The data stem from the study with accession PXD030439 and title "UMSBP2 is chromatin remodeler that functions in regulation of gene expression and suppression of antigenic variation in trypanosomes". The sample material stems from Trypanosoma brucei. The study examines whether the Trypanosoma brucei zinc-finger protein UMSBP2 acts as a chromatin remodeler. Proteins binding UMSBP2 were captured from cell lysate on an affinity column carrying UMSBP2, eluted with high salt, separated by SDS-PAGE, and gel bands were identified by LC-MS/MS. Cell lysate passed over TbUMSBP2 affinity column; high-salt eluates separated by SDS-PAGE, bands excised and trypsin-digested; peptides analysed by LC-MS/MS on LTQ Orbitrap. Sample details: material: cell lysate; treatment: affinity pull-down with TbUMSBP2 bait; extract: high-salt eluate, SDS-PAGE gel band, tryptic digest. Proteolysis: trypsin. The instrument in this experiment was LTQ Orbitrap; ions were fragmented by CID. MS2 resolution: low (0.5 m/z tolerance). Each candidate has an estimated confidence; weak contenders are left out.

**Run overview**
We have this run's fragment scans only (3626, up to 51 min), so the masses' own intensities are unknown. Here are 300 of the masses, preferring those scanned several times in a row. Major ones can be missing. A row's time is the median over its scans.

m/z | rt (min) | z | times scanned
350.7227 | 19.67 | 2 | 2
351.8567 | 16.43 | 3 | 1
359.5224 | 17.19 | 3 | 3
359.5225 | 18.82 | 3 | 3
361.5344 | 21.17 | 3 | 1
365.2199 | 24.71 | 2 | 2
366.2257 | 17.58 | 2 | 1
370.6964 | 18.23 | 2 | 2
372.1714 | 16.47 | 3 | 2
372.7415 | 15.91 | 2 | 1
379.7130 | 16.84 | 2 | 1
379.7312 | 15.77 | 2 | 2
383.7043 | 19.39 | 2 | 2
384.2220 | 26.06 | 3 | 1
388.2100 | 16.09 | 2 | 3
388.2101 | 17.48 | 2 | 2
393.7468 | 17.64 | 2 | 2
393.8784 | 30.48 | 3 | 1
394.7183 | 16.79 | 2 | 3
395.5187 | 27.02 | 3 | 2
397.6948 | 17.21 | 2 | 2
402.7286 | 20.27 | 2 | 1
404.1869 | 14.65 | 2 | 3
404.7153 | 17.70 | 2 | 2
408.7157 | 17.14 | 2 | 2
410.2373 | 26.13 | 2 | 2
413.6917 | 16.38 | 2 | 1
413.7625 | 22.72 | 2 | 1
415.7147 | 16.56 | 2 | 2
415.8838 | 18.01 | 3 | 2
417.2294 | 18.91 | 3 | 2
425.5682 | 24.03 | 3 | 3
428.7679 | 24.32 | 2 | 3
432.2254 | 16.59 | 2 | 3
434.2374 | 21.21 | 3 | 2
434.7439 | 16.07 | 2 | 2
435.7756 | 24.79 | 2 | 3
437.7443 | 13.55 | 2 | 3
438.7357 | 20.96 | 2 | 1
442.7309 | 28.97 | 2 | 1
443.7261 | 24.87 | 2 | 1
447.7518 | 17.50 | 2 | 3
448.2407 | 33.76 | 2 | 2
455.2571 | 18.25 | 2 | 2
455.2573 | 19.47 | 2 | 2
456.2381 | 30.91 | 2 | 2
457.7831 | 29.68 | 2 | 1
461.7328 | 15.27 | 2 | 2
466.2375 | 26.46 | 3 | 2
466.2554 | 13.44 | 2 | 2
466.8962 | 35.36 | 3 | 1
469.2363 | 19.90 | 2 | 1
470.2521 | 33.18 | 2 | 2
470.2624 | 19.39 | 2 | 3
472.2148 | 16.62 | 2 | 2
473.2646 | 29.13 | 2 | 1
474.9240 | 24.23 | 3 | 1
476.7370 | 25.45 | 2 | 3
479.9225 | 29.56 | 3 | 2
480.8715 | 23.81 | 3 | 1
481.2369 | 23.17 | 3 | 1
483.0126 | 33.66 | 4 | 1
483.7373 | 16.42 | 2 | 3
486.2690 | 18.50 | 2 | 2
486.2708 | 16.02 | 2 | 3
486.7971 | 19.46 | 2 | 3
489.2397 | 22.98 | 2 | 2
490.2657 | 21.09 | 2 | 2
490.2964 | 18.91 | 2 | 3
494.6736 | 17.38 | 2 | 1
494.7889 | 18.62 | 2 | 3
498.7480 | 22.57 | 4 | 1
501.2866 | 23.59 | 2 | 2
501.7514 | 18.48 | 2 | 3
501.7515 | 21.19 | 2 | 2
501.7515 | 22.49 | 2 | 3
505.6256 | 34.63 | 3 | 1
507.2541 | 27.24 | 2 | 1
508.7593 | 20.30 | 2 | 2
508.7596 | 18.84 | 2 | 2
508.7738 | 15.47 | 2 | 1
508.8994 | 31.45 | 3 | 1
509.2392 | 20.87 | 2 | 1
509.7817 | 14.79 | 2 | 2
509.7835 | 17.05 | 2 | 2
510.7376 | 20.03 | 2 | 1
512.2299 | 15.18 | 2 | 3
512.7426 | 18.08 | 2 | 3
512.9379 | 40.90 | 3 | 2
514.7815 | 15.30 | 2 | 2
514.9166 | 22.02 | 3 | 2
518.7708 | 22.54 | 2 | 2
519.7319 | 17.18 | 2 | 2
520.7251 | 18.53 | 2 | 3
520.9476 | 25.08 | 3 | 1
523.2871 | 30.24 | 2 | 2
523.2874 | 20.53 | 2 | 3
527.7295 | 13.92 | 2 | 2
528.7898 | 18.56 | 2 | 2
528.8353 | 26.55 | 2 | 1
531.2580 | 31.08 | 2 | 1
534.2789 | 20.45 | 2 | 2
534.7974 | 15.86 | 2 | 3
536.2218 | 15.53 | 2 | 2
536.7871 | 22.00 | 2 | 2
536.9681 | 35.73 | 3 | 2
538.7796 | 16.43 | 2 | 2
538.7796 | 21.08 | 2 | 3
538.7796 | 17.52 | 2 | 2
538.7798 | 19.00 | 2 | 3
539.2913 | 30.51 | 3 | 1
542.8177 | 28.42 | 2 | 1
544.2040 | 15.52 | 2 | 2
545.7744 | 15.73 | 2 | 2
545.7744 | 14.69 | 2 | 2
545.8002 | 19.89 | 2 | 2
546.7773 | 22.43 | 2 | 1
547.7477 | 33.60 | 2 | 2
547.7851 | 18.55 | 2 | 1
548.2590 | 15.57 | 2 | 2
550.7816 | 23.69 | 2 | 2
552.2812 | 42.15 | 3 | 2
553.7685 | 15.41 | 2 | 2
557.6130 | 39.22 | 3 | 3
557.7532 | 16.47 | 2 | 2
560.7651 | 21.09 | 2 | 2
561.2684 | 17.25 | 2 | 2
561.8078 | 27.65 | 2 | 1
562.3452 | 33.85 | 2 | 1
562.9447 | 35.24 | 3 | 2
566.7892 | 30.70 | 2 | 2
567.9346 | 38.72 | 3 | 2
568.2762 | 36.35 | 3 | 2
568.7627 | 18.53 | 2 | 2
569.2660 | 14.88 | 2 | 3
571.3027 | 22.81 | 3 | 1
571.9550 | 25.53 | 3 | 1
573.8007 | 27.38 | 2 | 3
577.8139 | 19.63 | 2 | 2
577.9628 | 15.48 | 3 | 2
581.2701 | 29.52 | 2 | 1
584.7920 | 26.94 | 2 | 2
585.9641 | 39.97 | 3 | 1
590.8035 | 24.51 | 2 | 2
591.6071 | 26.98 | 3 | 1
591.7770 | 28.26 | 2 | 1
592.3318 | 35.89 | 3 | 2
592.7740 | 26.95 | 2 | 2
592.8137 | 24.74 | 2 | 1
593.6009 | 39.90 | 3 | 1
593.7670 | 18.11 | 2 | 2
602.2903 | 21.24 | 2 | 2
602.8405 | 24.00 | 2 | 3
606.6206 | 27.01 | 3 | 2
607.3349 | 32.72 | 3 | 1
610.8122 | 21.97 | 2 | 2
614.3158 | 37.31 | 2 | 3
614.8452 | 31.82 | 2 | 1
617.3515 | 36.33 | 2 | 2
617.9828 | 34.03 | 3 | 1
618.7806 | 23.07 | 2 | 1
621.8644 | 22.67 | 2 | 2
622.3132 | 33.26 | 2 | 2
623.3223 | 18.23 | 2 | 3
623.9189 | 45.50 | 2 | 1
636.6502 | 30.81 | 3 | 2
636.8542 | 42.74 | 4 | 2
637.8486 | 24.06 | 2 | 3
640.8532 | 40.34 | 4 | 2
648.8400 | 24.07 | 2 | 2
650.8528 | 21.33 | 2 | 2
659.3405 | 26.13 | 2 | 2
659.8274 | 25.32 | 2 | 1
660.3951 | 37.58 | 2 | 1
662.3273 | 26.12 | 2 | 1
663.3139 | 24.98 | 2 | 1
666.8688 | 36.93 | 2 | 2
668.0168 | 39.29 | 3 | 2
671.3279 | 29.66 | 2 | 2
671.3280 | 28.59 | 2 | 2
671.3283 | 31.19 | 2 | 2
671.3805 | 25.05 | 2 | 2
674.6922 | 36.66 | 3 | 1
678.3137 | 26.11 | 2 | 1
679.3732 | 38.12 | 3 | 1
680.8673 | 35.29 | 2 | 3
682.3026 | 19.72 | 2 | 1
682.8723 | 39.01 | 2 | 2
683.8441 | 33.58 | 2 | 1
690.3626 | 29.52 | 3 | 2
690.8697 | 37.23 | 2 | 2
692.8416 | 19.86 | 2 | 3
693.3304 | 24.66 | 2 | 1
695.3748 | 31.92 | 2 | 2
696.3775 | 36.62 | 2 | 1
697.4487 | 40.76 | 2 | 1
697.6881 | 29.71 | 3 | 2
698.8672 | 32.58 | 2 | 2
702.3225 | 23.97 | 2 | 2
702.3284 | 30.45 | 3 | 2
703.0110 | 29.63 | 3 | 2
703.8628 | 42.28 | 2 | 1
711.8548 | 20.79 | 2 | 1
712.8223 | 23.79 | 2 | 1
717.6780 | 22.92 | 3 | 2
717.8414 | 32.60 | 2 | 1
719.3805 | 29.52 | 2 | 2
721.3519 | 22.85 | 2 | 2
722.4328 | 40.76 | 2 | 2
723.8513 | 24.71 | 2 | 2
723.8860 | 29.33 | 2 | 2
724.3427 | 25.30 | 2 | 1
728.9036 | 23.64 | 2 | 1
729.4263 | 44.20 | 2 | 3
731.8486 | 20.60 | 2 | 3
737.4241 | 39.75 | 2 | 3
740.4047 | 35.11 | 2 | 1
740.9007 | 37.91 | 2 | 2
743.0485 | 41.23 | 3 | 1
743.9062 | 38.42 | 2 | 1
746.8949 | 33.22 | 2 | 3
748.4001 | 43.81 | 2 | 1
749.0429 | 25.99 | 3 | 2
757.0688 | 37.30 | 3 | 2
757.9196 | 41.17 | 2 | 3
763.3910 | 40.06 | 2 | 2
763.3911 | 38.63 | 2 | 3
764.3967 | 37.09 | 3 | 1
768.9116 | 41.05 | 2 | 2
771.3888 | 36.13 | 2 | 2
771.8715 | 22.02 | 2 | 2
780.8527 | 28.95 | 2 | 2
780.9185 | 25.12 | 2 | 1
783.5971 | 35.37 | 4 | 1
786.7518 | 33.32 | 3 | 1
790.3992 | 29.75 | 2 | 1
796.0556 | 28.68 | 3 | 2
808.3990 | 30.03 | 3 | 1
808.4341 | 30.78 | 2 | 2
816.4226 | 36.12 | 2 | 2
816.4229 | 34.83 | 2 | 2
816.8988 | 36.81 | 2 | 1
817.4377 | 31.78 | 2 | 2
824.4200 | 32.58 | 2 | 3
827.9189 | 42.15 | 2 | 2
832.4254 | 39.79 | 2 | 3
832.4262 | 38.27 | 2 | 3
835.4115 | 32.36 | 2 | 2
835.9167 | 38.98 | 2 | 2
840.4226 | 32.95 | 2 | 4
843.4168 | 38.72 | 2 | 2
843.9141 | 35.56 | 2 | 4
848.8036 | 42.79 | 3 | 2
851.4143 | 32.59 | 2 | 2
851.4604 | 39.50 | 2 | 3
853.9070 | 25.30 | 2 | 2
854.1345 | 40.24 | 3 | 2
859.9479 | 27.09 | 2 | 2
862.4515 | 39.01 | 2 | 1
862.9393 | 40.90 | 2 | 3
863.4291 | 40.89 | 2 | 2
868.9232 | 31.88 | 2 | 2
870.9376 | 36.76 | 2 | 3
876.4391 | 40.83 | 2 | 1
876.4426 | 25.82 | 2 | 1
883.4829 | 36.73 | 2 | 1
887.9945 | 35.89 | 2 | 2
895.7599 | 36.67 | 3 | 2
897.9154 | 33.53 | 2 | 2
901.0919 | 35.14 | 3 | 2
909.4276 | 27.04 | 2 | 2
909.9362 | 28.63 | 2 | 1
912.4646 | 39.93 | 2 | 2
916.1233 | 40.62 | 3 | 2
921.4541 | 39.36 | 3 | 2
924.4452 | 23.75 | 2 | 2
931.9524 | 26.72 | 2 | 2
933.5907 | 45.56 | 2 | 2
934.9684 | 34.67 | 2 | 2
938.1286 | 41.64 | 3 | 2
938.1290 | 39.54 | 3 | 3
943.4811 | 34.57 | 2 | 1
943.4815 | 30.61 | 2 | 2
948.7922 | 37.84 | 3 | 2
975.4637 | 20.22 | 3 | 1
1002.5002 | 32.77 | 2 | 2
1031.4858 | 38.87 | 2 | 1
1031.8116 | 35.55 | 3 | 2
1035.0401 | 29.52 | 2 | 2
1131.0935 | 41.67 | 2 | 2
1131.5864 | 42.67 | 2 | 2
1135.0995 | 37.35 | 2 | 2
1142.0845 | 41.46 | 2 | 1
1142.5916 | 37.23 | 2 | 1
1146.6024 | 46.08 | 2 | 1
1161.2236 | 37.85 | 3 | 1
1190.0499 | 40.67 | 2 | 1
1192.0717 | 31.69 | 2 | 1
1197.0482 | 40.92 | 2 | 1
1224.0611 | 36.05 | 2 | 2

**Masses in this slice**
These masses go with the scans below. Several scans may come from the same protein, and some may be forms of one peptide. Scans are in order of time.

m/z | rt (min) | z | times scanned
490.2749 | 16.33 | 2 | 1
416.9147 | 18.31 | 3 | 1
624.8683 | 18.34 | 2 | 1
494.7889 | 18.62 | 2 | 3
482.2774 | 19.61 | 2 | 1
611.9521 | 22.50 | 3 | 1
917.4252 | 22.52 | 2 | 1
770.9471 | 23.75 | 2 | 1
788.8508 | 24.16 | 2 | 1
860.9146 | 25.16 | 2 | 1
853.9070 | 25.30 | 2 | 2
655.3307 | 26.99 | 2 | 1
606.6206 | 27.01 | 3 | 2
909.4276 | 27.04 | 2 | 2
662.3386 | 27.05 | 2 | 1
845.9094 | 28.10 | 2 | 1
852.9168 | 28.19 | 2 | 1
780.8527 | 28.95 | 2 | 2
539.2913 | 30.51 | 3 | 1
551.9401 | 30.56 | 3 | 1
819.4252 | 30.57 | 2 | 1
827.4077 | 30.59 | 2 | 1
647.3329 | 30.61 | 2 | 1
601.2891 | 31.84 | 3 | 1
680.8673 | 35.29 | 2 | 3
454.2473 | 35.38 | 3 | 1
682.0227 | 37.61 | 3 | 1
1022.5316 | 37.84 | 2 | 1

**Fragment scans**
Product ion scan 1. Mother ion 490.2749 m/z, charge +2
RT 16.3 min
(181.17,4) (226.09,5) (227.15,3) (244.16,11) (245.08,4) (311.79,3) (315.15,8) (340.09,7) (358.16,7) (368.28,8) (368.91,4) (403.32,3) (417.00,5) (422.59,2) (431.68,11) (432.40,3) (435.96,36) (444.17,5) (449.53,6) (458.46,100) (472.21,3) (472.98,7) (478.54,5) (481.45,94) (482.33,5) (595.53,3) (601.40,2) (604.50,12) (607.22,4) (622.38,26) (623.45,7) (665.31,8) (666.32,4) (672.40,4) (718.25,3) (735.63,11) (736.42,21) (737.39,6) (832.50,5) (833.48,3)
Annotated peaks: y2-H2O = 226.09, y2 = 244.16, b2 = 245.08, y6++ = 311.79, y3 = 315.15, b3-H2O = 340.09, b3 = 358.16, y7++ = 368.28, precursor-H2O++ = 481.45, y6 = 622.38, y6 13C = 623.45, b6 = 665.31, b6 13C = 666.32, y7 = 735.63, b7 = 736.42, b7 13C = 737.39, y8 = 832.50
ID: M[Oxidation]PIHAVAPK
Probability: 99%

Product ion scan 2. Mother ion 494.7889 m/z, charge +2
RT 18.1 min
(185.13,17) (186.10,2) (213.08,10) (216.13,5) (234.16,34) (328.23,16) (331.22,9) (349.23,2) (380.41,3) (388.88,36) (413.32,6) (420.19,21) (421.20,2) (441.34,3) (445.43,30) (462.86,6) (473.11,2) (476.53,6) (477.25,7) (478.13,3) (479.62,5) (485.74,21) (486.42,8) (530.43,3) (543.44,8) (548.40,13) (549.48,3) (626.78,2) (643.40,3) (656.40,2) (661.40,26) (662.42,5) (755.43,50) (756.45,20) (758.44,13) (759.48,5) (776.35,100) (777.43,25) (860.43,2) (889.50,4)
Annotated peaks: a2 = 185.13, b2 = 213.08, y2-H2O = 216.13, y2 = 234.16, b3 = 328.23, y6++ = 331.22, y7++ = 388.88, a4 = 413.32, y4 = 420.19, y4 13C = 421.20, b4 = 441.34, y8++ = 445.43, precursor-H2O++ = 485.74, y5-H2O = 530.43, y5 = 548.40, y5 13C = 549.48, y6-H2O = 643.40, y6 = 661.40, y6 13C = 662.42, b7 = 755.43, b7 13C = 756.45, y7-H2O = 758.44, y7 = 776.35, y7 13C = 777.43, y8 = 889.50
ID: VIDLKGESK
Probability: 99%

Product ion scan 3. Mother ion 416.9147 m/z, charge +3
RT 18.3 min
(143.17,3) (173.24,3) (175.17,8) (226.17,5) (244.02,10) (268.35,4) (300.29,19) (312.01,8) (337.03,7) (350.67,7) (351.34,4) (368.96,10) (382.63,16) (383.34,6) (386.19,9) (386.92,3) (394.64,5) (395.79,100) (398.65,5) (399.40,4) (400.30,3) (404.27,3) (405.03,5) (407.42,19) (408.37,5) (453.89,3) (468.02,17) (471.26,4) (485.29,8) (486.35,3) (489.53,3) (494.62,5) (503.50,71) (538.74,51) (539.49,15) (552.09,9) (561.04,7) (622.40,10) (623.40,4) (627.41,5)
Relative to scan 1, the neutral mass is about 269.19 Da heavier. Shared peaks include that scan's y2 and y6. Shifted by that mass: that scan's b3 to 627.41 (b5 here).
Annotated peaks: y2-H2O = 226.17, y2 = 244.02, b6++ = 382.63, b8++ = 468.02, y5 = 485.29, y5 13C = 486.35, b9++ = 503.50, b10++ = 552.09, y6 = 622.40, y6 13C = 623.40, b5 = 627.41
ID: LRM[Oxidation]PIHAVAPK
Probability: 99%

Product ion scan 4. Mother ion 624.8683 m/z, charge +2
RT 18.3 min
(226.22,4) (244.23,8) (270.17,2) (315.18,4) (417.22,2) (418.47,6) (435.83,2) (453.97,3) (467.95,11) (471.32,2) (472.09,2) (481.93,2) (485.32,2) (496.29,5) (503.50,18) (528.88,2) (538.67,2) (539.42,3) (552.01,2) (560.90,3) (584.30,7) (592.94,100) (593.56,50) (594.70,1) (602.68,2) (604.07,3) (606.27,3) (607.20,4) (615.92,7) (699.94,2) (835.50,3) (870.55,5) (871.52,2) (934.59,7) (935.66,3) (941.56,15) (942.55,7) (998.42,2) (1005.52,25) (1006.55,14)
The same neutral mass as scan 3, in a different charge state and at about the same time. The peaks in common include scan 3's b8++, b9++, y2 and y5.
Annotated peaks: y2-H2O = 226.22, y2 = 244.23, y3 = 315.18, b3 = 417.22, b8++ = 467.95, y5 = 485.32, b4-H2O = 496.29, b9++ = 503.50, precursor-H2O++ = 615.92, b7 = 835.50, b8 = 934.59, b8 13C = 935.66, b9 = 1005.52, b9 13C = 1006.55
ID: LRM[Oxidation]PIHAVAPK
Probability: 99%

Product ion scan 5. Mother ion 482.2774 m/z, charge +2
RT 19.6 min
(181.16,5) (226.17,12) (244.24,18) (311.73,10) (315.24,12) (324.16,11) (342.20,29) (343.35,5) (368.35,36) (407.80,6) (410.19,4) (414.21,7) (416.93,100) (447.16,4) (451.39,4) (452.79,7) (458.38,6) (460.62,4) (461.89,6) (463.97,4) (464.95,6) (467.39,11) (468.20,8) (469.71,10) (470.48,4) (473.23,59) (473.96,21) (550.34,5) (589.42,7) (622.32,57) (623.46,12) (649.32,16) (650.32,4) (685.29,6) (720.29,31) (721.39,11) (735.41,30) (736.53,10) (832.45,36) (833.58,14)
Against scan 1, this peptide measures about 16.00 Da lighter. The peaks in common include that scan's y2, y3, y6, y6++, y7, y7++ and y8. Moved by the same mass: that scan's b3 to 342.20, b6 to 649.32, b7 to 720.29.
Annotated peaks: y2-H2O = 226.17, y2 = 244.24, y6++ = 311.73, y3 = 315.24, b3-H2O = 324.16, b3 = 342.20, y7++ = 368.35, y4 = 414.21, y8++ = 416.93, precursor-H2O++ = 473.23, b5 = 550.34, y6 = 622.32, y6 13C = 623.46, b6 = 649.32, b6 13C = 650.32, b7 = 720.29, b7 13C = 721.39, y7 = 735.41, y7 13C = 736.53, y8 = 832.45, y8 13C = 833.58
ID: MPIHAVAPK
Probability: 99%

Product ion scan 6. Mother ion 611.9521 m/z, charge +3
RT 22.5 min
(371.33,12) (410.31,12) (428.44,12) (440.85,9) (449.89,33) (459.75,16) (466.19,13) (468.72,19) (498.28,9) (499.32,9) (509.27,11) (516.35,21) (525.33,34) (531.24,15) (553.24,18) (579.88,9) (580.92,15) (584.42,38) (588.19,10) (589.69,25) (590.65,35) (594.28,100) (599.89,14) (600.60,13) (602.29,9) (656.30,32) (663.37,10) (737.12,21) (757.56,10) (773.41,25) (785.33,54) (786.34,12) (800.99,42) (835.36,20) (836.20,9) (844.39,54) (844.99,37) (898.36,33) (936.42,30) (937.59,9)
Annotated peaks: y7++ = 449.89, b8-H2O++ = 459.75, b8++ = 468.72, y4 = 509.27, b9-H2O++ = 516.35, b9++ = 525.33, y8++ = 531.24, b10-H2O++ = 580.92, b10++ = 589.69, y5 = 656.30, b11++ = 663.37, b12++ = 737.12, b7 = 773.41, y6 = 785.33, y6 13C = 786.34, b13++ = 800.99, b14-H2O++ = 835.36, b14++ = 844.39, y7 = 898.36, b8 = 936.42, b8 13C = 937.59
ID: TREGTDLYLEM[Oxidation]M[Oxidation]QSK
Probability: 99%

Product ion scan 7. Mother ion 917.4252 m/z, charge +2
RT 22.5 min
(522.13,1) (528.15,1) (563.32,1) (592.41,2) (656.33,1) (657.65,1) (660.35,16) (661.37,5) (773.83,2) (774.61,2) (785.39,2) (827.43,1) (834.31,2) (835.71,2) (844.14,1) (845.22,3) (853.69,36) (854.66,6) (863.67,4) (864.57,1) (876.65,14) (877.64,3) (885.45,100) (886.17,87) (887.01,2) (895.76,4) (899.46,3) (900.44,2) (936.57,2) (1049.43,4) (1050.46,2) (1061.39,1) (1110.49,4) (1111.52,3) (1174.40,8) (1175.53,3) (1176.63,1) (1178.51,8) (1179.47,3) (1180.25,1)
Annotated peaks: b6 = 660.35, b6 13C = 661.37, b9 = 1049.43, b9 13C = 1050.46, y9 = 1174.40, y9 13C = 1175.53, b10 = 1178.51, b10 13C = 1179.47
ID: TREGTDLYLEM[Oxidation]M[Oxidation]QSK
Probability: 90%

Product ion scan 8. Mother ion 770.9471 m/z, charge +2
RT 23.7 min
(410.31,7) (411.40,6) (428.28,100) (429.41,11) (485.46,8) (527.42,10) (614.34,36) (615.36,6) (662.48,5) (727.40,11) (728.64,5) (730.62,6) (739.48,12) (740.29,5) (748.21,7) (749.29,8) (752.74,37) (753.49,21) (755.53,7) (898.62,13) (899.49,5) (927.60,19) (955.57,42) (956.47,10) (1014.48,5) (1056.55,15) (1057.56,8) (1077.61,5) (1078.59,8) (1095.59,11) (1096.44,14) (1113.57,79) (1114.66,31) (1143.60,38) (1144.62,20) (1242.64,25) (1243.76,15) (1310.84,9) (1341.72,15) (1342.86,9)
Annotated peaks: y4-H2O = 410.31, y4 = 428.28, y4 13C = 429.41, b5 = 485.46, y5 = 527.42, y6 = 614.34, y14-H2O++ = 662.48, y7 = 727.40, y9 = 898.62, b10 = 927.60, y10 = 955.57, y10 13C = 956.47, b11 = 1014.48, y11 = 1056.55, y11 13C = 1057.56, b12-H2O = 1095.59, b12 = 1113.57, b12 13C = 1114.66, y12 = 1143.60, y12 13C = 1144.62, y13 = 1242.64, y13 13C = 1243.76, y14 = 1341.72, y14 13C = 1342.86
ID: AKVVSTGGNISVPVGR
Probability: 99%

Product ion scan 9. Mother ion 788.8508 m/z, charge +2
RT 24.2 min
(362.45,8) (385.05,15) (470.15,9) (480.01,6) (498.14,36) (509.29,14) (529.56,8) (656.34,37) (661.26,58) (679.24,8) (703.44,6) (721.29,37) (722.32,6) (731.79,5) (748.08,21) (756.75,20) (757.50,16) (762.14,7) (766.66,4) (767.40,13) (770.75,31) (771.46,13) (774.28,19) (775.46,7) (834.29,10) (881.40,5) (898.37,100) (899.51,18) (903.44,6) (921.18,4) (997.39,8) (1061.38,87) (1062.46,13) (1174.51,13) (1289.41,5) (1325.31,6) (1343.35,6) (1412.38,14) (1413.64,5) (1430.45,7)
Compared with scan 6, the neutral mass is about 257.15 Da lighter. Recurring here: that scan's y4, y5 and y7. Shifted by that mass: that scan's b8 to 679.24 (b6 here).
Annotated peaks: y3 = 362.45, b4-H2O = 385.05, b5-H2O = 498.14, y4 = 509.29, y5 = 656.34, b6-H2O = 661.26, b6 = 679.24, y6-H2O = 767.40, b7-H2O = 774.28, b7-H2O 13C = 775.46, y7-NH3 = 881.40, y7 = 898.37, y7 13C = 899.51, b8-H2O = 903.44, b8 = 921.18, y8 = 1061.38, y8 13C = 1062.46, y9 = 1174.51, y10 = 1289.41, b11 = 1343.35, b12-H2O = 1412.38, b12-NH3 = 1413.64
ID: EGTDLYLEM[Oxidation]M[Oxidation]QSK
Probability: 99%

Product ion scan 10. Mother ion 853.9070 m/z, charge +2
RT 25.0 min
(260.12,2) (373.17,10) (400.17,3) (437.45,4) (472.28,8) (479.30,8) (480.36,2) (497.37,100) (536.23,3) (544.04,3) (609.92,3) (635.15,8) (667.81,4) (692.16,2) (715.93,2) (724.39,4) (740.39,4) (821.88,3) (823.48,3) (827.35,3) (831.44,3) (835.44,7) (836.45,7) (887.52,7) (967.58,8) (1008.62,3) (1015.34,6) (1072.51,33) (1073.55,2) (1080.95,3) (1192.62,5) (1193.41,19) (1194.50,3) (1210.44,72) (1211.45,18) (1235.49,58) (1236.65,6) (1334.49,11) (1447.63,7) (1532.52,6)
Annotated peaks: b2 = 260.12, b3 = 373.17, y4 = 400.17, b4 = 472.28, y5-H2O = 479.30, y5-H2O 13C = 480.36, y5 = 497.37, b5 = 635.15, y12++ = 667.81, b6 = 692.16, y13++ = 724.39, y7 = 740.39, y8 = 887.52, b8 = 967.58, y9 = 1015.34, y10 = 1072.51, y10 13C = 1073.55, b10-H2O = 1192.62, b10-NH3 = 1193.41, b10-NH3 13C = 1194.50, b10 = 1210.44, b10 13C = 1211.45, y11 = 1235.49, y11 13C = 1236.65, y12 = 1334.49, y13 = 1447.63, b14 = 1532.52
ID: C[Carbamidomethyl]VLVYGQM[Oxidation]NEPPGAR
Probability: 99%

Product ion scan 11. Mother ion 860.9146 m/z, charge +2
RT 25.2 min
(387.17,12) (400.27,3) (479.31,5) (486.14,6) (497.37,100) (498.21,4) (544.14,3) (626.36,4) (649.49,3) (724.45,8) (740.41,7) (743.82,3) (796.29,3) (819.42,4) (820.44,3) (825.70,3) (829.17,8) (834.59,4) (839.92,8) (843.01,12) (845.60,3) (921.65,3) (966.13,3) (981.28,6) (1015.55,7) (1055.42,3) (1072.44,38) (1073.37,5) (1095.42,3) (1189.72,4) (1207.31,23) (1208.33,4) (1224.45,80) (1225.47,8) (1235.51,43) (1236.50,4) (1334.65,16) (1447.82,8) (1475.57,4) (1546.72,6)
Against scan 10, this peptide measures about 14.02 Da heavier. The peaks in common include scan 10's y5, y7, y9, y10, y11, y12, y13 and y13++. Moved by the same mass: scan 10's b3 to 387.17, b4 to 486.14, b5 to 649.49, b10 to 1224.45.
Annotated peaks: b3 = 387.17, y4 = 400.27, y5-H2O = 479.31, b4 = 486.14, y5 = 497.37, y5 13C = 498.21, y6 = 626.36, b5 = 649.49, y13++ = 724.45, y7 = 740.41, b7 = 834.59, y9 = 1015.55, y10-NH3 = 1055.42, y10 = 1072.44, y10 13C = 1073.37, b9 = 1095.42, b10 = 1224.45, b10 13C = 1225.47, y11 = 1235.51, y11 13C = 1236.50, y12 = 1334.65, y13 = 1447.82, b13 = 1475.57
ID: C[Propionamide]VLVYGQM[Oxidation]NEPPGAR
Probability: 75%

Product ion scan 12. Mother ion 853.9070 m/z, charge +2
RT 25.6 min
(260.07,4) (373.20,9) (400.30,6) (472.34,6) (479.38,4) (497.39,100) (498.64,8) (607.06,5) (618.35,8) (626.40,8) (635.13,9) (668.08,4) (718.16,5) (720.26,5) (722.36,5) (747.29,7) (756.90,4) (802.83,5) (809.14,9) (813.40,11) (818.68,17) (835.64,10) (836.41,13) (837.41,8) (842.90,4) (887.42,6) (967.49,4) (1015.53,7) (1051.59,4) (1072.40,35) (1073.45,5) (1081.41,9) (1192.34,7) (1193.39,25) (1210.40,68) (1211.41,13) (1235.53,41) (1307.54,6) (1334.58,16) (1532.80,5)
Same precursor as scan 10. Shared peaks include that scan's y4, y5, y8, y9, y10, y11, y12 and y12++.
Annotated peaks: b2 = 260.07, b3 = 373.20, y4 = 400.30, b4 = 472.34, y5-H2O = 479.38, y5 = 497.39, y11++ = 618.35, y6 = 626.40, b5 = 635.13, y12++ = 668.08, y7-H2O = 722.36, y8 = 887.42, b8 = 967.49, y9 = 1015.53, y10 = 1072.40, y10 13C = 1073.45, b9 = 1081.41, b10-H2O = 1192.34, b10-NH3 = 1193.39, b10 = 1210.40, b10 13C = 1211.41, y11 = 1235.53, b11 = 1307.54, y12 = 1334.58, b14 = 1532.80
ID: C[Carbamidomethyl]VLVYGQM[Oxidation]NEPPGAR
Probability: 99%

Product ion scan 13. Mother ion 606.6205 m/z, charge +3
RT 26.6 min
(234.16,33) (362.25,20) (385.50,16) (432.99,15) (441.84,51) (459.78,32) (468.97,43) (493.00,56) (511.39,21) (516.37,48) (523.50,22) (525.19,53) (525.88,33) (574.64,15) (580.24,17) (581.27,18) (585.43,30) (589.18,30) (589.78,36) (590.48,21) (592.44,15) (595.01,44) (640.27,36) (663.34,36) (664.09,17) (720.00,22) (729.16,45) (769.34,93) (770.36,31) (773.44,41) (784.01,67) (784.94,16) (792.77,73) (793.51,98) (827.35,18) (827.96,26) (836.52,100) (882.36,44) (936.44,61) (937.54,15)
Compared with scan 6, the neutral mass is about 15.99 Da lighter. The peaks in common include scan 6's b7, b8, b8++, b9++, b10++ and b11++. Moved by the same mass, divided by the ion's charge: scan 6's b12++ to 729.16, b13++ to 792.77, b14++ to 836.52, y5 to 640.27, y6 to 769.34.
Annotated peaks: y2 = 234.16, y3 = 362.25, y7++ = 441.84, b8++ = 468.97, y8++ = 523.50, b9++ = 525.19, y9++ = 580.24, b10-NH3++ or b10-H2O++ = 581.27, b10++ = 589.78, y5 = 640.27, b11++ = 663.34, b12-H2O++ = 720.00, b12++ = 729.16, y6 = 769.34, y6 13C = 770.36, b7 = 773.44, b13++ = 792.77, b14-H2O++ = 827.35, b14++ = 836.52, y7 = 882.36, b8 = 936.44, b8 13C = 937.54
ID: TREGTDLYLEM[Oxidation]MQSK
Probability: 98%

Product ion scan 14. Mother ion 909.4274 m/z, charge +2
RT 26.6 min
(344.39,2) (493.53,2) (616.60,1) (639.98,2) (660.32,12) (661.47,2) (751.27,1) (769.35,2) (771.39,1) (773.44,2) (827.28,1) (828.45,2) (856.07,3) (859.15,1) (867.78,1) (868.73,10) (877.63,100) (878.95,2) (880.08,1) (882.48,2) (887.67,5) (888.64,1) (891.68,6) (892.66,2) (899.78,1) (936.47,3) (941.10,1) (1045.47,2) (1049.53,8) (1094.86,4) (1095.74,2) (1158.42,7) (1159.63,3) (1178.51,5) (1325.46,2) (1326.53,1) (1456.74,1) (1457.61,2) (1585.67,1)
The same neutral mass as scan 13, at another charge and at about the same time. The peaks in common include scan 13's b8, y6 and y7.
Annotated peaks: b6 = 660.32, b6 13C = 661.47, y6 = 769.35, y7 = 882.48, b8 = 936.47, b9 = 1049.53, y9 = 1158.42, b10 = 1178.51
ID: TREGTDLYLEM[Oxidation]MQSK
Probability: 85%
Other possibilities: TREGTDLYLEMM[Oxidation]QSK, 15%
The site of the modification is ambiguous.

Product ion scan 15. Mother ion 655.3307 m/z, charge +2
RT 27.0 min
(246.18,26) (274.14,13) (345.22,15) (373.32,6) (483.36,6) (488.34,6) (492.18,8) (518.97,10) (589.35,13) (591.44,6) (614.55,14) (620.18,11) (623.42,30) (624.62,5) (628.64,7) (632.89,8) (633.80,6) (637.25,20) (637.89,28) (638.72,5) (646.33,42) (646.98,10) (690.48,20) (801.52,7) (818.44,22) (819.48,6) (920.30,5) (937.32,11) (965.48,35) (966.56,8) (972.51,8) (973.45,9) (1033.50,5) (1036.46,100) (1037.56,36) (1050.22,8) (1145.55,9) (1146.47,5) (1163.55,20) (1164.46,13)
Annotated peaks: a2 = 246.18, b2 = 274.14, b3 = 345.22, y3 = 373.32, y8++ = 483.36, y4 = 488.34, b4 = 492.18, y9++ = 518.97, y5 = 589.35, b5 = 620.18, precursor-H2O++ = 646.33, y6 = 690.48, y7-NH3 = 801.52, y7 = 818.44, y7 13C = 819.48, b8-NH3 = 920.30, b8 = 937.32, y8 = 965.48, y8 13C = 966.56, b9-NH3 = 1033.50, y9 = 1036.46, y9 13C = 1037.56, b10-H2O = 1145.55, b10 = 1163.55, b10 13C = 1164.46
ID: C[Carbamidomethyl]IAM[Oxidation]QTTDLLK
Probability: 99%

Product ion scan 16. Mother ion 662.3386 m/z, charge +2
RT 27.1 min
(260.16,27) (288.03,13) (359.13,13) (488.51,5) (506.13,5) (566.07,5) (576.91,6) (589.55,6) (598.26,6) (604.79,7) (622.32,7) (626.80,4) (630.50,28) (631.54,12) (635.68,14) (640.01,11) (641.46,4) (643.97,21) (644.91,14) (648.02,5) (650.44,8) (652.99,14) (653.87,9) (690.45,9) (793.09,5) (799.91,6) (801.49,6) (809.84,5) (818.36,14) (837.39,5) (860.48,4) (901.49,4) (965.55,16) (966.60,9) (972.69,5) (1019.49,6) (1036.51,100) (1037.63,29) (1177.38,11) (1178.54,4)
Relative to scan 15, this peptide measures about 14.02 Da heavier. Shared peaks include scan 15's y4, y6, y8 and y9. Shifted by that mass: scan 15's b2 to 288.03, b3 to 359.13, b4 to 506.13, b10 to 1177.38.
Annotated peaks: y2 or a2 = 260.16, b2 = 288.03, b3 = 359.13, y4 = 488.51, b4 = 506.13, y6 = 690.45, y7-NH3 = 801.49, y7 or b7-H2O = 818.36, y8 = 965.55, y8 13C = 966.60, y9-NH3 = 1019.49, y9 = 1036.51, y9 13C = 1037.63, b10 = 1177.38, b10 13C = 1178.54
ID: C[Propionamide]IAM[Oxidation]QTTDLLK
Probability: 75%

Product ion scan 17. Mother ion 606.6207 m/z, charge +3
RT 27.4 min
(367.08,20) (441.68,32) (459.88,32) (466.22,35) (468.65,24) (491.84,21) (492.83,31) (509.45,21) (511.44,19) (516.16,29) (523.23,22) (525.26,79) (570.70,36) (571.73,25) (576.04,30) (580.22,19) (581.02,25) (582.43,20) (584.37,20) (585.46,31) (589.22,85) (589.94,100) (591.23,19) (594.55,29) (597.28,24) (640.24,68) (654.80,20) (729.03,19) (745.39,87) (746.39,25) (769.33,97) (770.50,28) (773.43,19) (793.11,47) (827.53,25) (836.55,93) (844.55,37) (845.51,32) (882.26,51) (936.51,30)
Same neutral mass as scan 14, at another charge. A modification may sit on another residue here, which would move the fragments between the two sites. Recurring here: that scan's b8, y6 and y7.
Annotated peaks: y7++ = 441.68, b8++ = 468.65, y4 = 509.45, y8++ = 523.23, b9++ = 525.26, y9++ = 580.22, b10-H2O++ = 581.02, b10++ = 589.94, y5 = 640.24, b12++ = 729.03, y6 = 769.33, y6 13C = 770.50, b7 = 773.43, b13++ = 793.11, b14-H2O++ = 827.53, b14++ = 836.55, y7 = 882.26, b8 = 936.51
ID: TREGTDLYLEMM[Oxidation]QSK
Probability: 70%
Other possibilities: TREGTDLYLEM[Oxidation]MQSK, 30%
The site of the modification is ambiguous.

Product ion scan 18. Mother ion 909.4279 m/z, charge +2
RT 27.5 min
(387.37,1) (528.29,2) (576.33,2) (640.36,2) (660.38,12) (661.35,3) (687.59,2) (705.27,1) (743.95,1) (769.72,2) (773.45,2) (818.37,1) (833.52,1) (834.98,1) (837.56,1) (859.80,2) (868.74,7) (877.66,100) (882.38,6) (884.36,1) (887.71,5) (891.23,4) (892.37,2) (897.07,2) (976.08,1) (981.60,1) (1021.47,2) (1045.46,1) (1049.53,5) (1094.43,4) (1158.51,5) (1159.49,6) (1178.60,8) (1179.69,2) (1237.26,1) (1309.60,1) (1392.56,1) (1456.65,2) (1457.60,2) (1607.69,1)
Same precursor as scan 14. A modification may sit on another residue here, which would move the fragments between the two sites. Shared peaks include scan 14's b6, b9, b10, y7 and y9.
Annotated peaks: y5 = 640.36, b6 = 660.38, b6 13C = 661.35, b7 = 773.45, y7 = 882.38, b9 = 1049.53, y9 = 1158.51, b10 = 1178.60, b10 13C = 1179.69, b11 = 1309.60, b12 = 1456.65
ID: TREGTDLYLEMM[Oxidation]QSK
Probability: 90%
Other possibilities: TREGTDLYLEM[Oxidation]MQSK, 10%
The site of the modification is ambiguous.

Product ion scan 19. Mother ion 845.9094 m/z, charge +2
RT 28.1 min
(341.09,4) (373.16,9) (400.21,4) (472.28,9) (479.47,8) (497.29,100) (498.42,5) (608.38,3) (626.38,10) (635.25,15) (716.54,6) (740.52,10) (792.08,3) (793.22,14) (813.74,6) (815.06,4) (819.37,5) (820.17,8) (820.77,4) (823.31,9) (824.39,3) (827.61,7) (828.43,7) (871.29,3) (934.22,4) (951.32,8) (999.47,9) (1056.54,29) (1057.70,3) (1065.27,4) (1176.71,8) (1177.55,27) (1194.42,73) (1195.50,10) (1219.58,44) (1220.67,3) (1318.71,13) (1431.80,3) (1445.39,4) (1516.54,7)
Against scan 10, this peptide measures about 16.00 Da lighter. The peaks in common include that scan's b3, b4, b5, y4, y5 and y7. Moved by the same mass: that scan's b8 to 951.32, b10 to 1194.42, b14 to 1516.54, y8 to 871.29, y9 to 999.47.
Annotated peaks: b3 = 373.16, y4 = 400.21, b4 = 472.28, y5-H2O = 479.47, y5 = 497.29, y5 13C = 498.42, y6-H2O = 608.38, y6 = 626.38, b5 = 635.25, y13++ = 716.54, y7 = 740.52, b7 = 820.17, y8 = 871.29, b8 = 951.32, y9 = 999.47, y10 = 1056.54, y10 13C = 1057.70, b9 = 1065.27, b10-H2O = 1176.71, b10-NH3 = 1177.55, b10 = 1194.42, b10 13C = 1195.50, y11 = 1219.58, y11 13C = 1220.67, y12 = 1318.71, y13 = 1431.80, b14 = 1516.54
ID: C[Carbamidomethyl]VLVYGQMNEPPGAR
Probability: 99%

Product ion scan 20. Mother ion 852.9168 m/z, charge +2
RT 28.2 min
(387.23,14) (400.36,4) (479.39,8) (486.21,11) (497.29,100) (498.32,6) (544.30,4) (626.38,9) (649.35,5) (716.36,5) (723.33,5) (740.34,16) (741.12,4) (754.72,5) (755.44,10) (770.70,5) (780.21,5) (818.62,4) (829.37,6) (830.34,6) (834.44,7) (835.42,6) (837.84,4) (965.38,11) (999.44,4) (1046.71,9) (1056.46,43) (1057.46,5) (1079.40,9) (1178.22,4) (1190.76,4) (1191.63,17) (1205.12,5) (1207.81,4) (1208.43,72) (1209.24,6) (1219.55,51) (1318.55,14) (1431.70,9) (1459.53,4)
Relative to scan 19, this peptide measures about 14.01 Da heavier. The peaks in common include scan 19's y6, y7, y9, y10, y11, y12, y13 and y13++. Shifted by that mass: that scan's b3 to 387.23, b4 to 486.21, b5 to 649.35, b7 to 834.44, b8 to 965.38.
Annotated peaks: b3 = 387.23, y4 = 400.36, y5-H2O = 479.39, b4 = 486.21, y5 = 497.29, y5 13C = 498.32, y6 = 626.38, b5 = 649.35, y13++ = 716.36, y7-NH3 = 723.33, y7 = 740.34, b7 = 834.44, b8 = 965.38, y9 = 999.44, y10 = 1056.46, y10 13C = 1057.46, b9 = 1079.40, b10-NH3 = 1191.63, b10 = 1208.43, b10 13C = 1209.24, y11 = 1219.55, y12 = 1318.55, y13 = 1431.70, b13 = 1459.53
ID: C[Propionamide]VLVYGQMNEPPGAR
Probability: 75%

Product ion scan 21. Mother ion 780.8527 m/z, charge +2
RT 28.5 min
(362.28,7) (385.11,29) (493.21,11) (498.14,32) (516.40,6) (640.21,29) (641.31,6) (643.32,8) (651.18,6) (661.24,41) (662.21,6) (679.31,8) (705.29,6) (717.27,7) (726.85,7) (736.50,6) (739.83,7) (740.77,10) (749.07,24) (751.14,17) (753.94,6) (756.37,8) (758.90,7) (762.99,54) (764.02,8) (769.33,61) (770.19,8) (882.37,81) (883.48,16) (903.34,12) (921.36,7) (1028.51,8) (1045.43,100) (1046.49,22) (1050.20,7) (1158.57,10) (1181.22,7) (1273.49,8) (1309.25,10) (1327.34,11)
Against scan 9, the neutral mass is about 16.00 Da lighter. The peaks in common include that scan's b6, b8 and y3. Moved by the same mass: that scan's y4 to 493.21, y5 to 640.21, y7 to 882.37, y8 to 1045.43, y9 to 1158.57.
Annotated peaks: y3 = 362.28, b4-H2O = 385.11, y4 = 493.21, b5-H2O = 498.14, y5 = 640.21, y5 13C = 641.31, a6 = 651.18, b6-H2O = 661.24, b6-H2O 13C = 662.21, b6 = 679.31, y6 = 769.33, y6 13C = 770.19, y7 = 882.37, y7 13C = 883.48, b8-H2O = 903.34, b8 = 921.36, y8-NH3 = 1028.51, y8 = 1045.43, y8 13C = 1046.49, y9 = 1158.57, y10 = 1273.49
ID: EGTDLYLEM[Oxidation]MQSK
Probability: 90%
Other possibilities: EGTDLYLEMM[Oxidation]QSK, 5%
The site of the modification is ambiguous.

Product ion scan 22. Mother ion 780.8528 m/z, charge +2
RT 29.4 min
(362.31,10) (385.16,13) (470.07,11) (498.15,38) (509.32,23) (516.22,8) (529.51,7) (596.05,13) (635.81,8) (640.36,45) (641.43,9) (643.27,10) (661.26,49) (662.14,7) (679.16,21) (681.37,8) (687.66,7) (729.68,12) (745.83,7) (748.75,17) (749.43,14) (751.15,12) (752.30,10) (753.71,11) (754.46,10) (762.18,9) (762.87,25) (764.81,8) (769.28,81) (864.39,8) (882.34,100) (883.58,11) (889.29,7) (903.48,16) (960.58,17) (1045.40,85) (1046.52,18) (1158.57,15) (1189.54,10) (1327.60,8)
Same precursor as scan 21. A modification may sit on another residue here, which would move the fragments between the two sites. The peaks in common include scan 21's b6, y3, y5, y6, y7, y8 and y9.
Annotated peaks: y3 = 362.31, b4-H2O or y6++ = 385.16, b5-H2O = 498.15, y4 = 509.32, b5 = 516.22, y5 = 640.36, y5 13C = 641.43, b6-H2O = 661.26, b6-H2O 13C = 662.14, b6 = 679.16, y11++ = 687.66, y6 = 769.28, y7-H2O = 864.39, y7 = 882.34, b8-H2O = 903.48, y8 = 1045.40, y8 13C = 1046.52, y9 = 1158.57, b11 = 1327.60
ID: EGTDLYLEMM[Oxidation]QSK
Probability: 90%
Other possibilities: EGTDLYLEM[Oxidation]MQSK, 10%
The site of the modification is ambiguous.

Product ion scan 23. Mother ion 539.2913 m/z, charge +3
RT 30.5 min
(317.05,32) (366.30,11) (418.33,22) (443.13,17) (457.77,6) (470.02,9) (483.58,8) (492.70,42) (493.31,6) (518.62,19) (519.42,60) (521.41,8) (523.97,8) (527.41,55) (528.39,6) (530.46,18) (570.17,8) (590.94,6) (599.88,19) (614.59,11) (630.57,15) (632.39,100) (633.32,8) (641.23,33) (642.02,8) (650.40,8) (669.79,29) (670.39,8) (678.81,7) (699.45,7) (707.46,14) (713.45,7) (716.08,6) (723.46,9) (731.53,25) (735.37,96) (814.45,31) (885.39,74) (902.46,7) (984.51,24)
Annotated peaks: y7++ = 366.30, y4 = 418.33, b9++ = 443.13, b10++ = 492.70, y5 = 519.42, y10++ = 523.97, b12-H2O++ = 590.94, b12++ = 599.88, y6 = 632.39, y6 13C = 633.32, b14-H2O++ = 669.79, b14++ = 678.81, b7 = 699.45, y14-H2O++ = 707.46, y7-H2O = 713.45, y7 = 731.53, b15++ = 735.37, b8 = 814.45, b9 = 885.39, b10 = 984.51
ID: LADQAAEDAVLTTGIK
Probability: 99%

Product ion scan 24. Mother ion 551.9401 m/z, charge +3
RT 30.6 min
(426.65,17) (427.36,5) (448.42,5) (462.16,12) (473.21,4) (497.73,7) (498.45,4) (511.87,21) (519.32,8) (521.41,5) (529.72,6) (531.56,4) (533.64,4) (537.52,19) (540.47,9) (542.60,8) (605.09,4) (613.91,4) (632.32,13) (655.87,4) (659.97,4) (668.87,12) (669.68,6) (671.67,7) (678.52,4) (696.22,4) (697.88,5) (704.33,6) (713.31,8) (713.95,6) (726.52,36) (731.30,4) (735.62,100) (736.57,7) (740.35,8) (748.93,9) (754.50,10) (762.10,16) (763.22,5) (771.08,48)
Annotated peaks: b8++ = 426.65, b9++ = 462.16, b10++ = 511.87, y5 = 519.32, y6 = 632.32, y14-H2O++ = 726.52, y14++ = 735.62, b15++ = 754.50, y15-H2O++ = 762.10, y15++ = 771.08
ID: LADQAAEDAVLTTGIK, carrying a calcium ion in place of two protons (+37.947 Da) at an undetermined site
Probability: 40%

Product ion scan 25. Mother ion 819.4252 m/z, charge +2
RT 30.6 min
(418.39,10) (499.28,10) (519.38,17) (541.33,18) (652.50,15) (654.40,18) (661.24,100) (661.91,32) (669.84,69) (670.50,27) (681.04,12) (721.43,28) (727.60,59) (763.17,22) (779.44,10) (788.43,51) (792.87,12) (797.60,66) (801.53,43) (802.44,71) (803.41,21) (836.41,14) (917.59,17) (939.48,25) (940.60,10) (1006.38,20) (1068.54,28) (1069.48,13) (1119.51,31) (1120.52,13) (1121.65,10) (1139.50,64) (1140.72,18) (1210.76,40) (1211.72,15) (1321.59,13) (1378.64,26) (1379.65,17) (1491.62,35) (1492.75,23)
Against scan 23, this peptide measures about 21.98 Da heavier. Shared peaks include that scan's y4 and y5. Moved by the same mass: that scan's b7 to 721.43, b8 to 836.41, b10 to 1006.38.
Annotated peaks: y4 = 418.39, b5 = 499.28, y5 = 519.38, y13++ = 669.84, b7 = 721.43, y14++ = 727.60, y15++ = 763.17, y8 = 802.44, y8 13C = 803.41, b8 = 836.41, y9 = 917.59, b10 = 1006.38, y10 = 1068.54, y10 13C = 1069.48, b11 = 1119.51, b11 13C = 1120.52, y11 = 1139.50, y12 = 1210.76, y12 13C = 1211.72, b13 = 1321.59, b14 = 1378.64, b14 13C = 1379.65, b15 = 1491.62, b15 13C = 1492.75
ID: LADQAAEDAVLTTGIK and a sodium ion in place of a proton (+21.982 Da), position not fixed by the fragments
Probability: 90%

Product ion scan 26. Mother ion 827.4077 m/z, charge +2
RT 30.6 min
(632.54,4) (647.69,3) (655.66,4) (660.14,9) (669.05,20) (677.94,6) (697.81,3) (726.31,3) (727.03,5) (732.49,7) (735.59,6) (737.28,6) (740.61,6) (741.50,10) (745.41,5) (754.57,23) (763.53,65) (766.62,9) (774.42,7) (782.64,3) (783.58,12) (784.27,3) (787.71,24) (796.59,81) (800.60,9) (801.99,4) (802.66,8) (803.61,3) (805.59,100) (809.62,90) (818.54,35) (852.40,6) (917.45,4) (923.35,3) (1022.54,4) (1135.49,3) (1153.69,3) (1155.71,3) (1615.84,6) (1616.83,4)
Annotated peaks: y6 = 632.54, y13-H2O++ = 669.05, y13++ = 677.94, y14++ = 735.59, b7 = 737.28, y8 = 802.66, y8 13C = 803.61, precursor-H2O++ = 818.54, b8 = 852.40, y9 = 917.45, b9 = 923.35, b10 = 1022.54, b11 = 1135.49, y11 = 1155.71
ID: LADQAAEDAVLTTGIK + a calcium ion in place of two protons (+37.947 Da) (site open)
Probability: 40%

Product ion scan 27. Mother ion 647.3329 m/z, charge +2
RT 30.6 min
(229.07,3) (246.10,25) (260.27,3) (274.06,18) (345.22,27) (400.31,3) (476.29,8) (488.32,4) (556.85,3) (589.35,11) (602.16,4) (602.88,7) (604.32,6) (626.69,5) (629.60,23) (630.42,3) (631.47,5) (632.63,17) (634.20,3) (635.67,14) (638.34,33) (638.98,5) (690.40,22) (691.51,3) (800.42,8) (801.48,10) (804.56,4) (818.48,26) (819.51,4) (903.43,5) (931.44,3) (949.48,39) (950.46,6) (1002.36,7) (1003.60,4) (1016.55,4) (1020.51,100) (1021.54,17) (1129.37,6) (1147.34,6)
Compared with scan 15, the neutral mass is about 16.00 Da lighter. Recurring here: that scan's b2, b3, y4, y5, y6 and y7. Moved by the same mass: scan 15's b4 to 476.29, b5 to 604.32, y8 to 949.48, y9 to 1020.51.
Annotated peaks: a2 = 246.10, y2 = 260.27, b2 = 274.06, b3 = 345.22, b4 = 476.29, y4 = 488.32, y5 = 589.35, b5 = 604.32, precursor-H2O++ = 638.34, y6 = 690.40, y6 13C = 691.51, y7-H2O = 800.42, y7-NH3 = 801.48, y7 = 818.48, y7 13C = 819.51, b8-H2O = 903.43, y8-H2O = 931.44, y8 = 949.48, y8 13C = 950.46, b9-H2O = 1016.55, y9 = 1020.51, y9 13C = 1021.54
ID: C[Carbamidomethyl]IAMQTTDLLK
Probability: 99%

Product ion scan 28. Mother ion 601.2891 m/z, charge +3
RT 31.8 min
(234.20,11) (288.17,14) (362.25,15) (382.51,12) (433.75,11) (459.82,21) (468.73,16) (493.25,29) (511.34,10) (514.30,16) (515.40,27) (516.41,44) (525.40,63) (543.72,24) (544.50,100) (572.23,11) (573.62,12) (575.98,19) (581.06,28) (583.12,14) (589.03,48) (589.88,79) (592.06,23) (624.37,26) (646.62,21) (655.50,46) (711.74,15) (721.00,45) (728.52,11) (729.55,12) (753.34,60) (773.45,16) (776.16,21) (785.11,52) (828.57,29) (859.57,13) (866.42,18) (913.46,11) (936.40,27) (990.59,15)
Relative to scan 13, the neutral mass is about 15.99 Da lighter. The peaks in common include that scan's b8, b8++, b9++, b10++, y2 and y3. Shifted by that mass, divided by the ion's charge: scan 13's b11++ to 655.50, b12++ to 721.00, b13++ to 785.11, b14++ to 828.57, y5 to 624.37.
Annotated peaks: y2 = 234.20, y3 = 362.25, y7++ = 433.75, b8-H2O++ = 459.82, b8++ = 468.73, y4 = 493.25, y8++ = 515.40, b9-H2O++ = 516.41, b9++ = 525.40, y9++ = 572.23, b10++ = 589.88, y5 = 624.37, b11++ = 655.50, b12++ = 721.00, y6 = 753.34, b13++ = 785.11, b14++ = 828.57, y7 = 866.42, b8 = 936.40
ID: TREGTDLYLEMMQSK
Probability: 99%

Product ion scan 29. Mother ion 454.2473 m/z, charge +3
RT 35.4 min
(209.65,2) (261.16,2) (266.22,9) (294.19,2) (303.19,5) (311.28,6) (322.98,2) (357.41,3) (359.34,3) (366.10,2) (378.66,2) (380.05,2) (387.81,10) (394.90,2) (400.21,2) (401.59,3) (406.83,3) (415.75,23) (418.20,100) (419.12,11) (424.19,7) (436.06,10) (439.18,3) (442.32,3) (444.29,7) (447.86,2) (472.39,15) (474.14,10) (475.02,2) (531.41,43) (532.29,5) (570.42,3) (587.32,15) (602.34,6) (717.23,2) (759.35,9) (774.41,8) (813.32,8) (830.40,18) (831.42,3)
Annotated peaks: y3++ = 209.65, b2 = 261.16, y4++ = 266.22, y2 = 303.19, y6++ = 359.34, y7++ = 387.81, y3-H2O = 400.21, b8++ = 415.75, y3 = 418.20, y3 13C = 419.12, y8++ = 444.29, b9++ = 472.39, b4 = 474.14, b4 13C = 475.02, y4 = 531.41, y4 13C = 532.29, b5-NH3 = 570.42, b5 = 587.32, y5 = 602.34, b7 = 759.35, y7 = 774.41, b8 = 830.40, b8 13C = 831.42
ID: IFNVLGDAIDQR
Probability: 99%

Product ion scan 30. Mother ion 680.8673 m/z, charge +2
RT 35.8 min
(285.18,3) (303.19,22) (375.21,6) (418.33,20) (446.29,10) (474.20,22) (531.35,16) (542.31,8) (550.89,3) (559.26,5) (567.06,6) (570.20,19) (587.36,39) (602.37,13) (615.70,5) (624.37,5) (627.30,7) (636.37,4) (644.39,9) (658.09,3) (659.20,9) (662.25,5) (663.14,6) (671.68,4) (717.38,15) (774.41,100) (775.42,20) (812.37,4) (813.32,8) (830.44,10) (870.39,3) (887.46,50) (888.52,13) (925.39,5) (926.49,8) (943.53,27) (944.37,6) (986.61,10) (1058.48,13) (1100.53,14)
Same neutral mass as scan 29, at another charge and at about the same time. Recurring here: that scan's b4, b5, b8, y2, y3, y4, y5 and y7.
Annotated peaks: y2-H2O = 285.18, y2 = 303.19, b3 = 375.21, y3 = 418.33, a4 = 446.29, b4 = 474.20, y4 = 531.35, y10++ = 550.89, a5 = 559.26, b5-NH3 = 570.20, b5 = 587.36, y5 = 602.37, y11++ = 624.37, b6-NH3 = 627.30, b6 = 644.39, y6 = 717.38, y7 = 774.41, y7 13C = 775.42, b8-H2O = 812.37, b8 = 830.44, y8-NH3 = 870.39, y8 = 887.46, y8 13C = 888.52, b9-H2O = 925.39, b9-NH3 = 926.49, b9 = 943.53, b9 13C = 944.37, y9 = 986.61, b10 = 1058.48, y10 = 1100.53
ID: IFNVLGDAIDQR
Probability: 99%

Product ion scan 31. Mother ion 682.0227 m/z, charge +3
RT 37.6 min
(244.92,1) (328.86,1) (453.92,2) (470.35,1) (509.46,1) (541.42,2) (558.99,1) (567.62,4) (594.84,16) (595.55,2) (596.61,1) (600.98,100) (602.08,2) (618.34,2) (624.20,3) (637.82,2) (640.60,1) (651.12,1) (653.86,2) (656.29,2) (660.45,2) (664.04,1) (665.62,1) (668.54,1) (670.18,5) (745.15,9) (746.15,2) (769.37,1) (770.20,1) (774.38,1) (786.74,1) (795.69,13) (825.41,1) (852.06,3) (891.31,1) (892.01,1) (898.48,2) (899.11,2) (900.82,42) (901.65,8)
Annotated peaks: y10++ = 567.62, y16-H2O+++ = 594.84, y16+++ = 600.98, y13++ = 745.15, y14++ = 795.69, y15++ = 852.06, y16++ = 900.82
ID: DEPLTLEIVQHLDAHTGR
Probability: 99%

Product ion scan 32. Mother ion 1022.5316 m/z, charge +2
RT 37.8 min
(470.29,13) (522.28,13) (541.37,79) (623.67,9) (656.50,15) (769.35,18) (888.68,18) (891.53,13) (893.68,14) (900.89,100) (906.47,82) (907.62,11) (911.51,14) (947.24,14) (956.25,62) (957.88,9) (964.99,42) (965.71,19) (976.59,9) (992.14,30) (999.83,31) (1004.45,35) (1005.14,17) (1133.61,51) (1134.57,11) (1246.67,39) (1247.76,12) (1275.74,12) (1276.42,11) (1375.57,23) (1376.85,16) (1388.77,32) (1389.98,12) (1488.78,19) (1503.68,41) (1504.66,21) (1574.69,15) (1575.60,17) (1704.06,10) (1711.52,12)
Annotated peaks: y4 = 470.29, y5 = 541.37, y6 = 656.50, y7 = 769.35, y16-H2O++ = 891.53, y16++ = 900.89, y8 = 906.47, y8 13C = 907.62, b8 = 911.51, y17-H2O++ = 956.25, y17++ = 964.99, y10 = 1133.61, y10 13C = 1134.57, y11 = 1246.67, y11 13C = 1247.76, b11 = 1275.74, y12 = 1375.57, b12 = 1388.77, y13 = 1488.78, b13 = 1503.68, b13 13C = 1504.66, b14 = 1574.69, b14 13C = 1575.60
ID: DEPLTLEIVQHLDAHTGR
Probability: 99%

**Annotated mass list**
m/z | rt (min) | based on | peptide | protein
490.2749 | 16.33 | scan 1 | M[Oxidation]PIHAVAPK | Tb427.03.1380
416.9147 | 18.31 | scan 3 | LRM[Oxidation]PIHAVAPK | Tb427.03.1380
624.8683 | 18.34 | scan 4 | LRM[Oxidation]PIHAVAPK | Tb427.03.1380
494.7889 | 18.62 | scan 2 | VIDLKGESK | Tb427.03.1380
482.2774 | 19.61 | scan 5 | MPIHAVAPK | Tb427.03.1380
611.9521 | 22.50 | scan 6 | TREGTDLYLEM[Oxidation]M[Oxidation]QSK | Tb427.03.1380
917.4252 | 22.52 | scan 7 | TREGTDLYLEM[Oxidation]M[Oxidation]QSK | Tb427.03.1380
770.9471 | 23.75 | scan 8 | AKVVSTGGNISVPVGR | Tb427.03.1380
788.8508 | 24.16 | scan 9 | EGTDLYLEM[Oxidation]M[Oxidation]QSK | Tb427.03.1380
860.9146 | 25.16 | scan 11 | C[Propionamide]VLVYGQM[Oxidation]NEPPGAR (uncertain) | Tb427.03.1380, if the peptide is right
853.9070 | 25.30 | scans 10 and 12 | C[Carbamidomethyl]VLVYGQM[Oxidation]NEPPGAR | Tb427.03.1380
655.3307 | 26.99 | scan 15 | C[Carbamidomethyl]IAM[Oxidation]QTTDLLK | Tb427.03.1380
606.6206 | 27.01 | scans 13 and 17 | TREGTDLYLEM[Oxidation]MQSK | Tb427.03.1380
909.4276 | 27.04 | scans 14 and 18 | TREGTDLYLEMM[Oxidation]QSK (site uncertain) | Tb427.03.1380
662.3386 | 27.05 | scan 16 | C[Propionamide]IAM[Oxidation]QTTDLLK (uncertain) | Tb427.03.1380, if the peptide is right
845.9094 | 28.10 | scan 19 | C[Carbamidomethyl]VLVYGQMNEPPGAR | Tb427.03.1380
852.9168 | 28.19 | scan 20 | C[Propionamide]VLVYGQMNEPPGAR (uncertain) | Tb427.03.1380, if the peptide is right
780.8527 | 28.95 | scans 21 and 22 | EGTDLYLEM[Oxidation]MQSK (site uncertain) | Tb427.03.1380
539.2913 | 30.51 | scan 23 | LADQAAEDAVLTTGIK | Tb427.03.1380
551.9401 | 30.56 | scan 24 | LADQAAEDAVLTTGIK + a calcium ion in place of two protons (+37.947 Da) (site open) (only a guess) | Tb427.03.1380, if the peptide is right
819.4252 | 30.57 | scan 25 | LADQAAEDAVLTTGIK, carrying a sodium ion in place of a proton (+21.982 Da) at an undetermined site | Tb427.03.1380
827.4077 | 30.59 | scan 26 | LADQAAEDAVLTTGIK and a calcium ion in place of two protons (+37.947 Da), position not fixed by the fragments (only a guess) | Tb427.03.1380, if the peptide is right
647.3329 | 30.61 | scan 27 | C[Carbamidomethyl]IAMQTTDLLK | Tb427.03.1380
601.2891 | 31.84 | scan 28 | TREGTDLYLEMMQSK | Tb427.03.1380
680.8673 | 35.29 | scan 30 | IFNVLGDAIDQR | Tb427.03.1380
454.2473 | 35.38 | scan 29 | IFNVLGDAIDQR | Tb427.03.1380
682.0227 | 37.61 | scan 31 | DEPLTLEIVQHLDAHTGR | Tb427.03.1380
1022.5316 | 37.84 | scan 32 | DEPLTLEIVQHLDAHTGR | Tb427.03.1380

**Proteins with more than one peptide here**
- Scans 1, 2, 3, 4, 5, 6, 7, 8, 9, 10, 12, 13, 14, 15, 17, 18, 19, 21, 22, 23, 25, 27, 28, 29, 30, 31 and 32: 11 peptides of ATP synthase subunit beta, mitochondrial (Tb427.03.1380, Q9GPE9). These scans cover residues 69-97, 100-115, 121-132, 139-165 and 217-255 of its 519 residues. Scans 11, 16, 20, 24 and 26 may belong here too.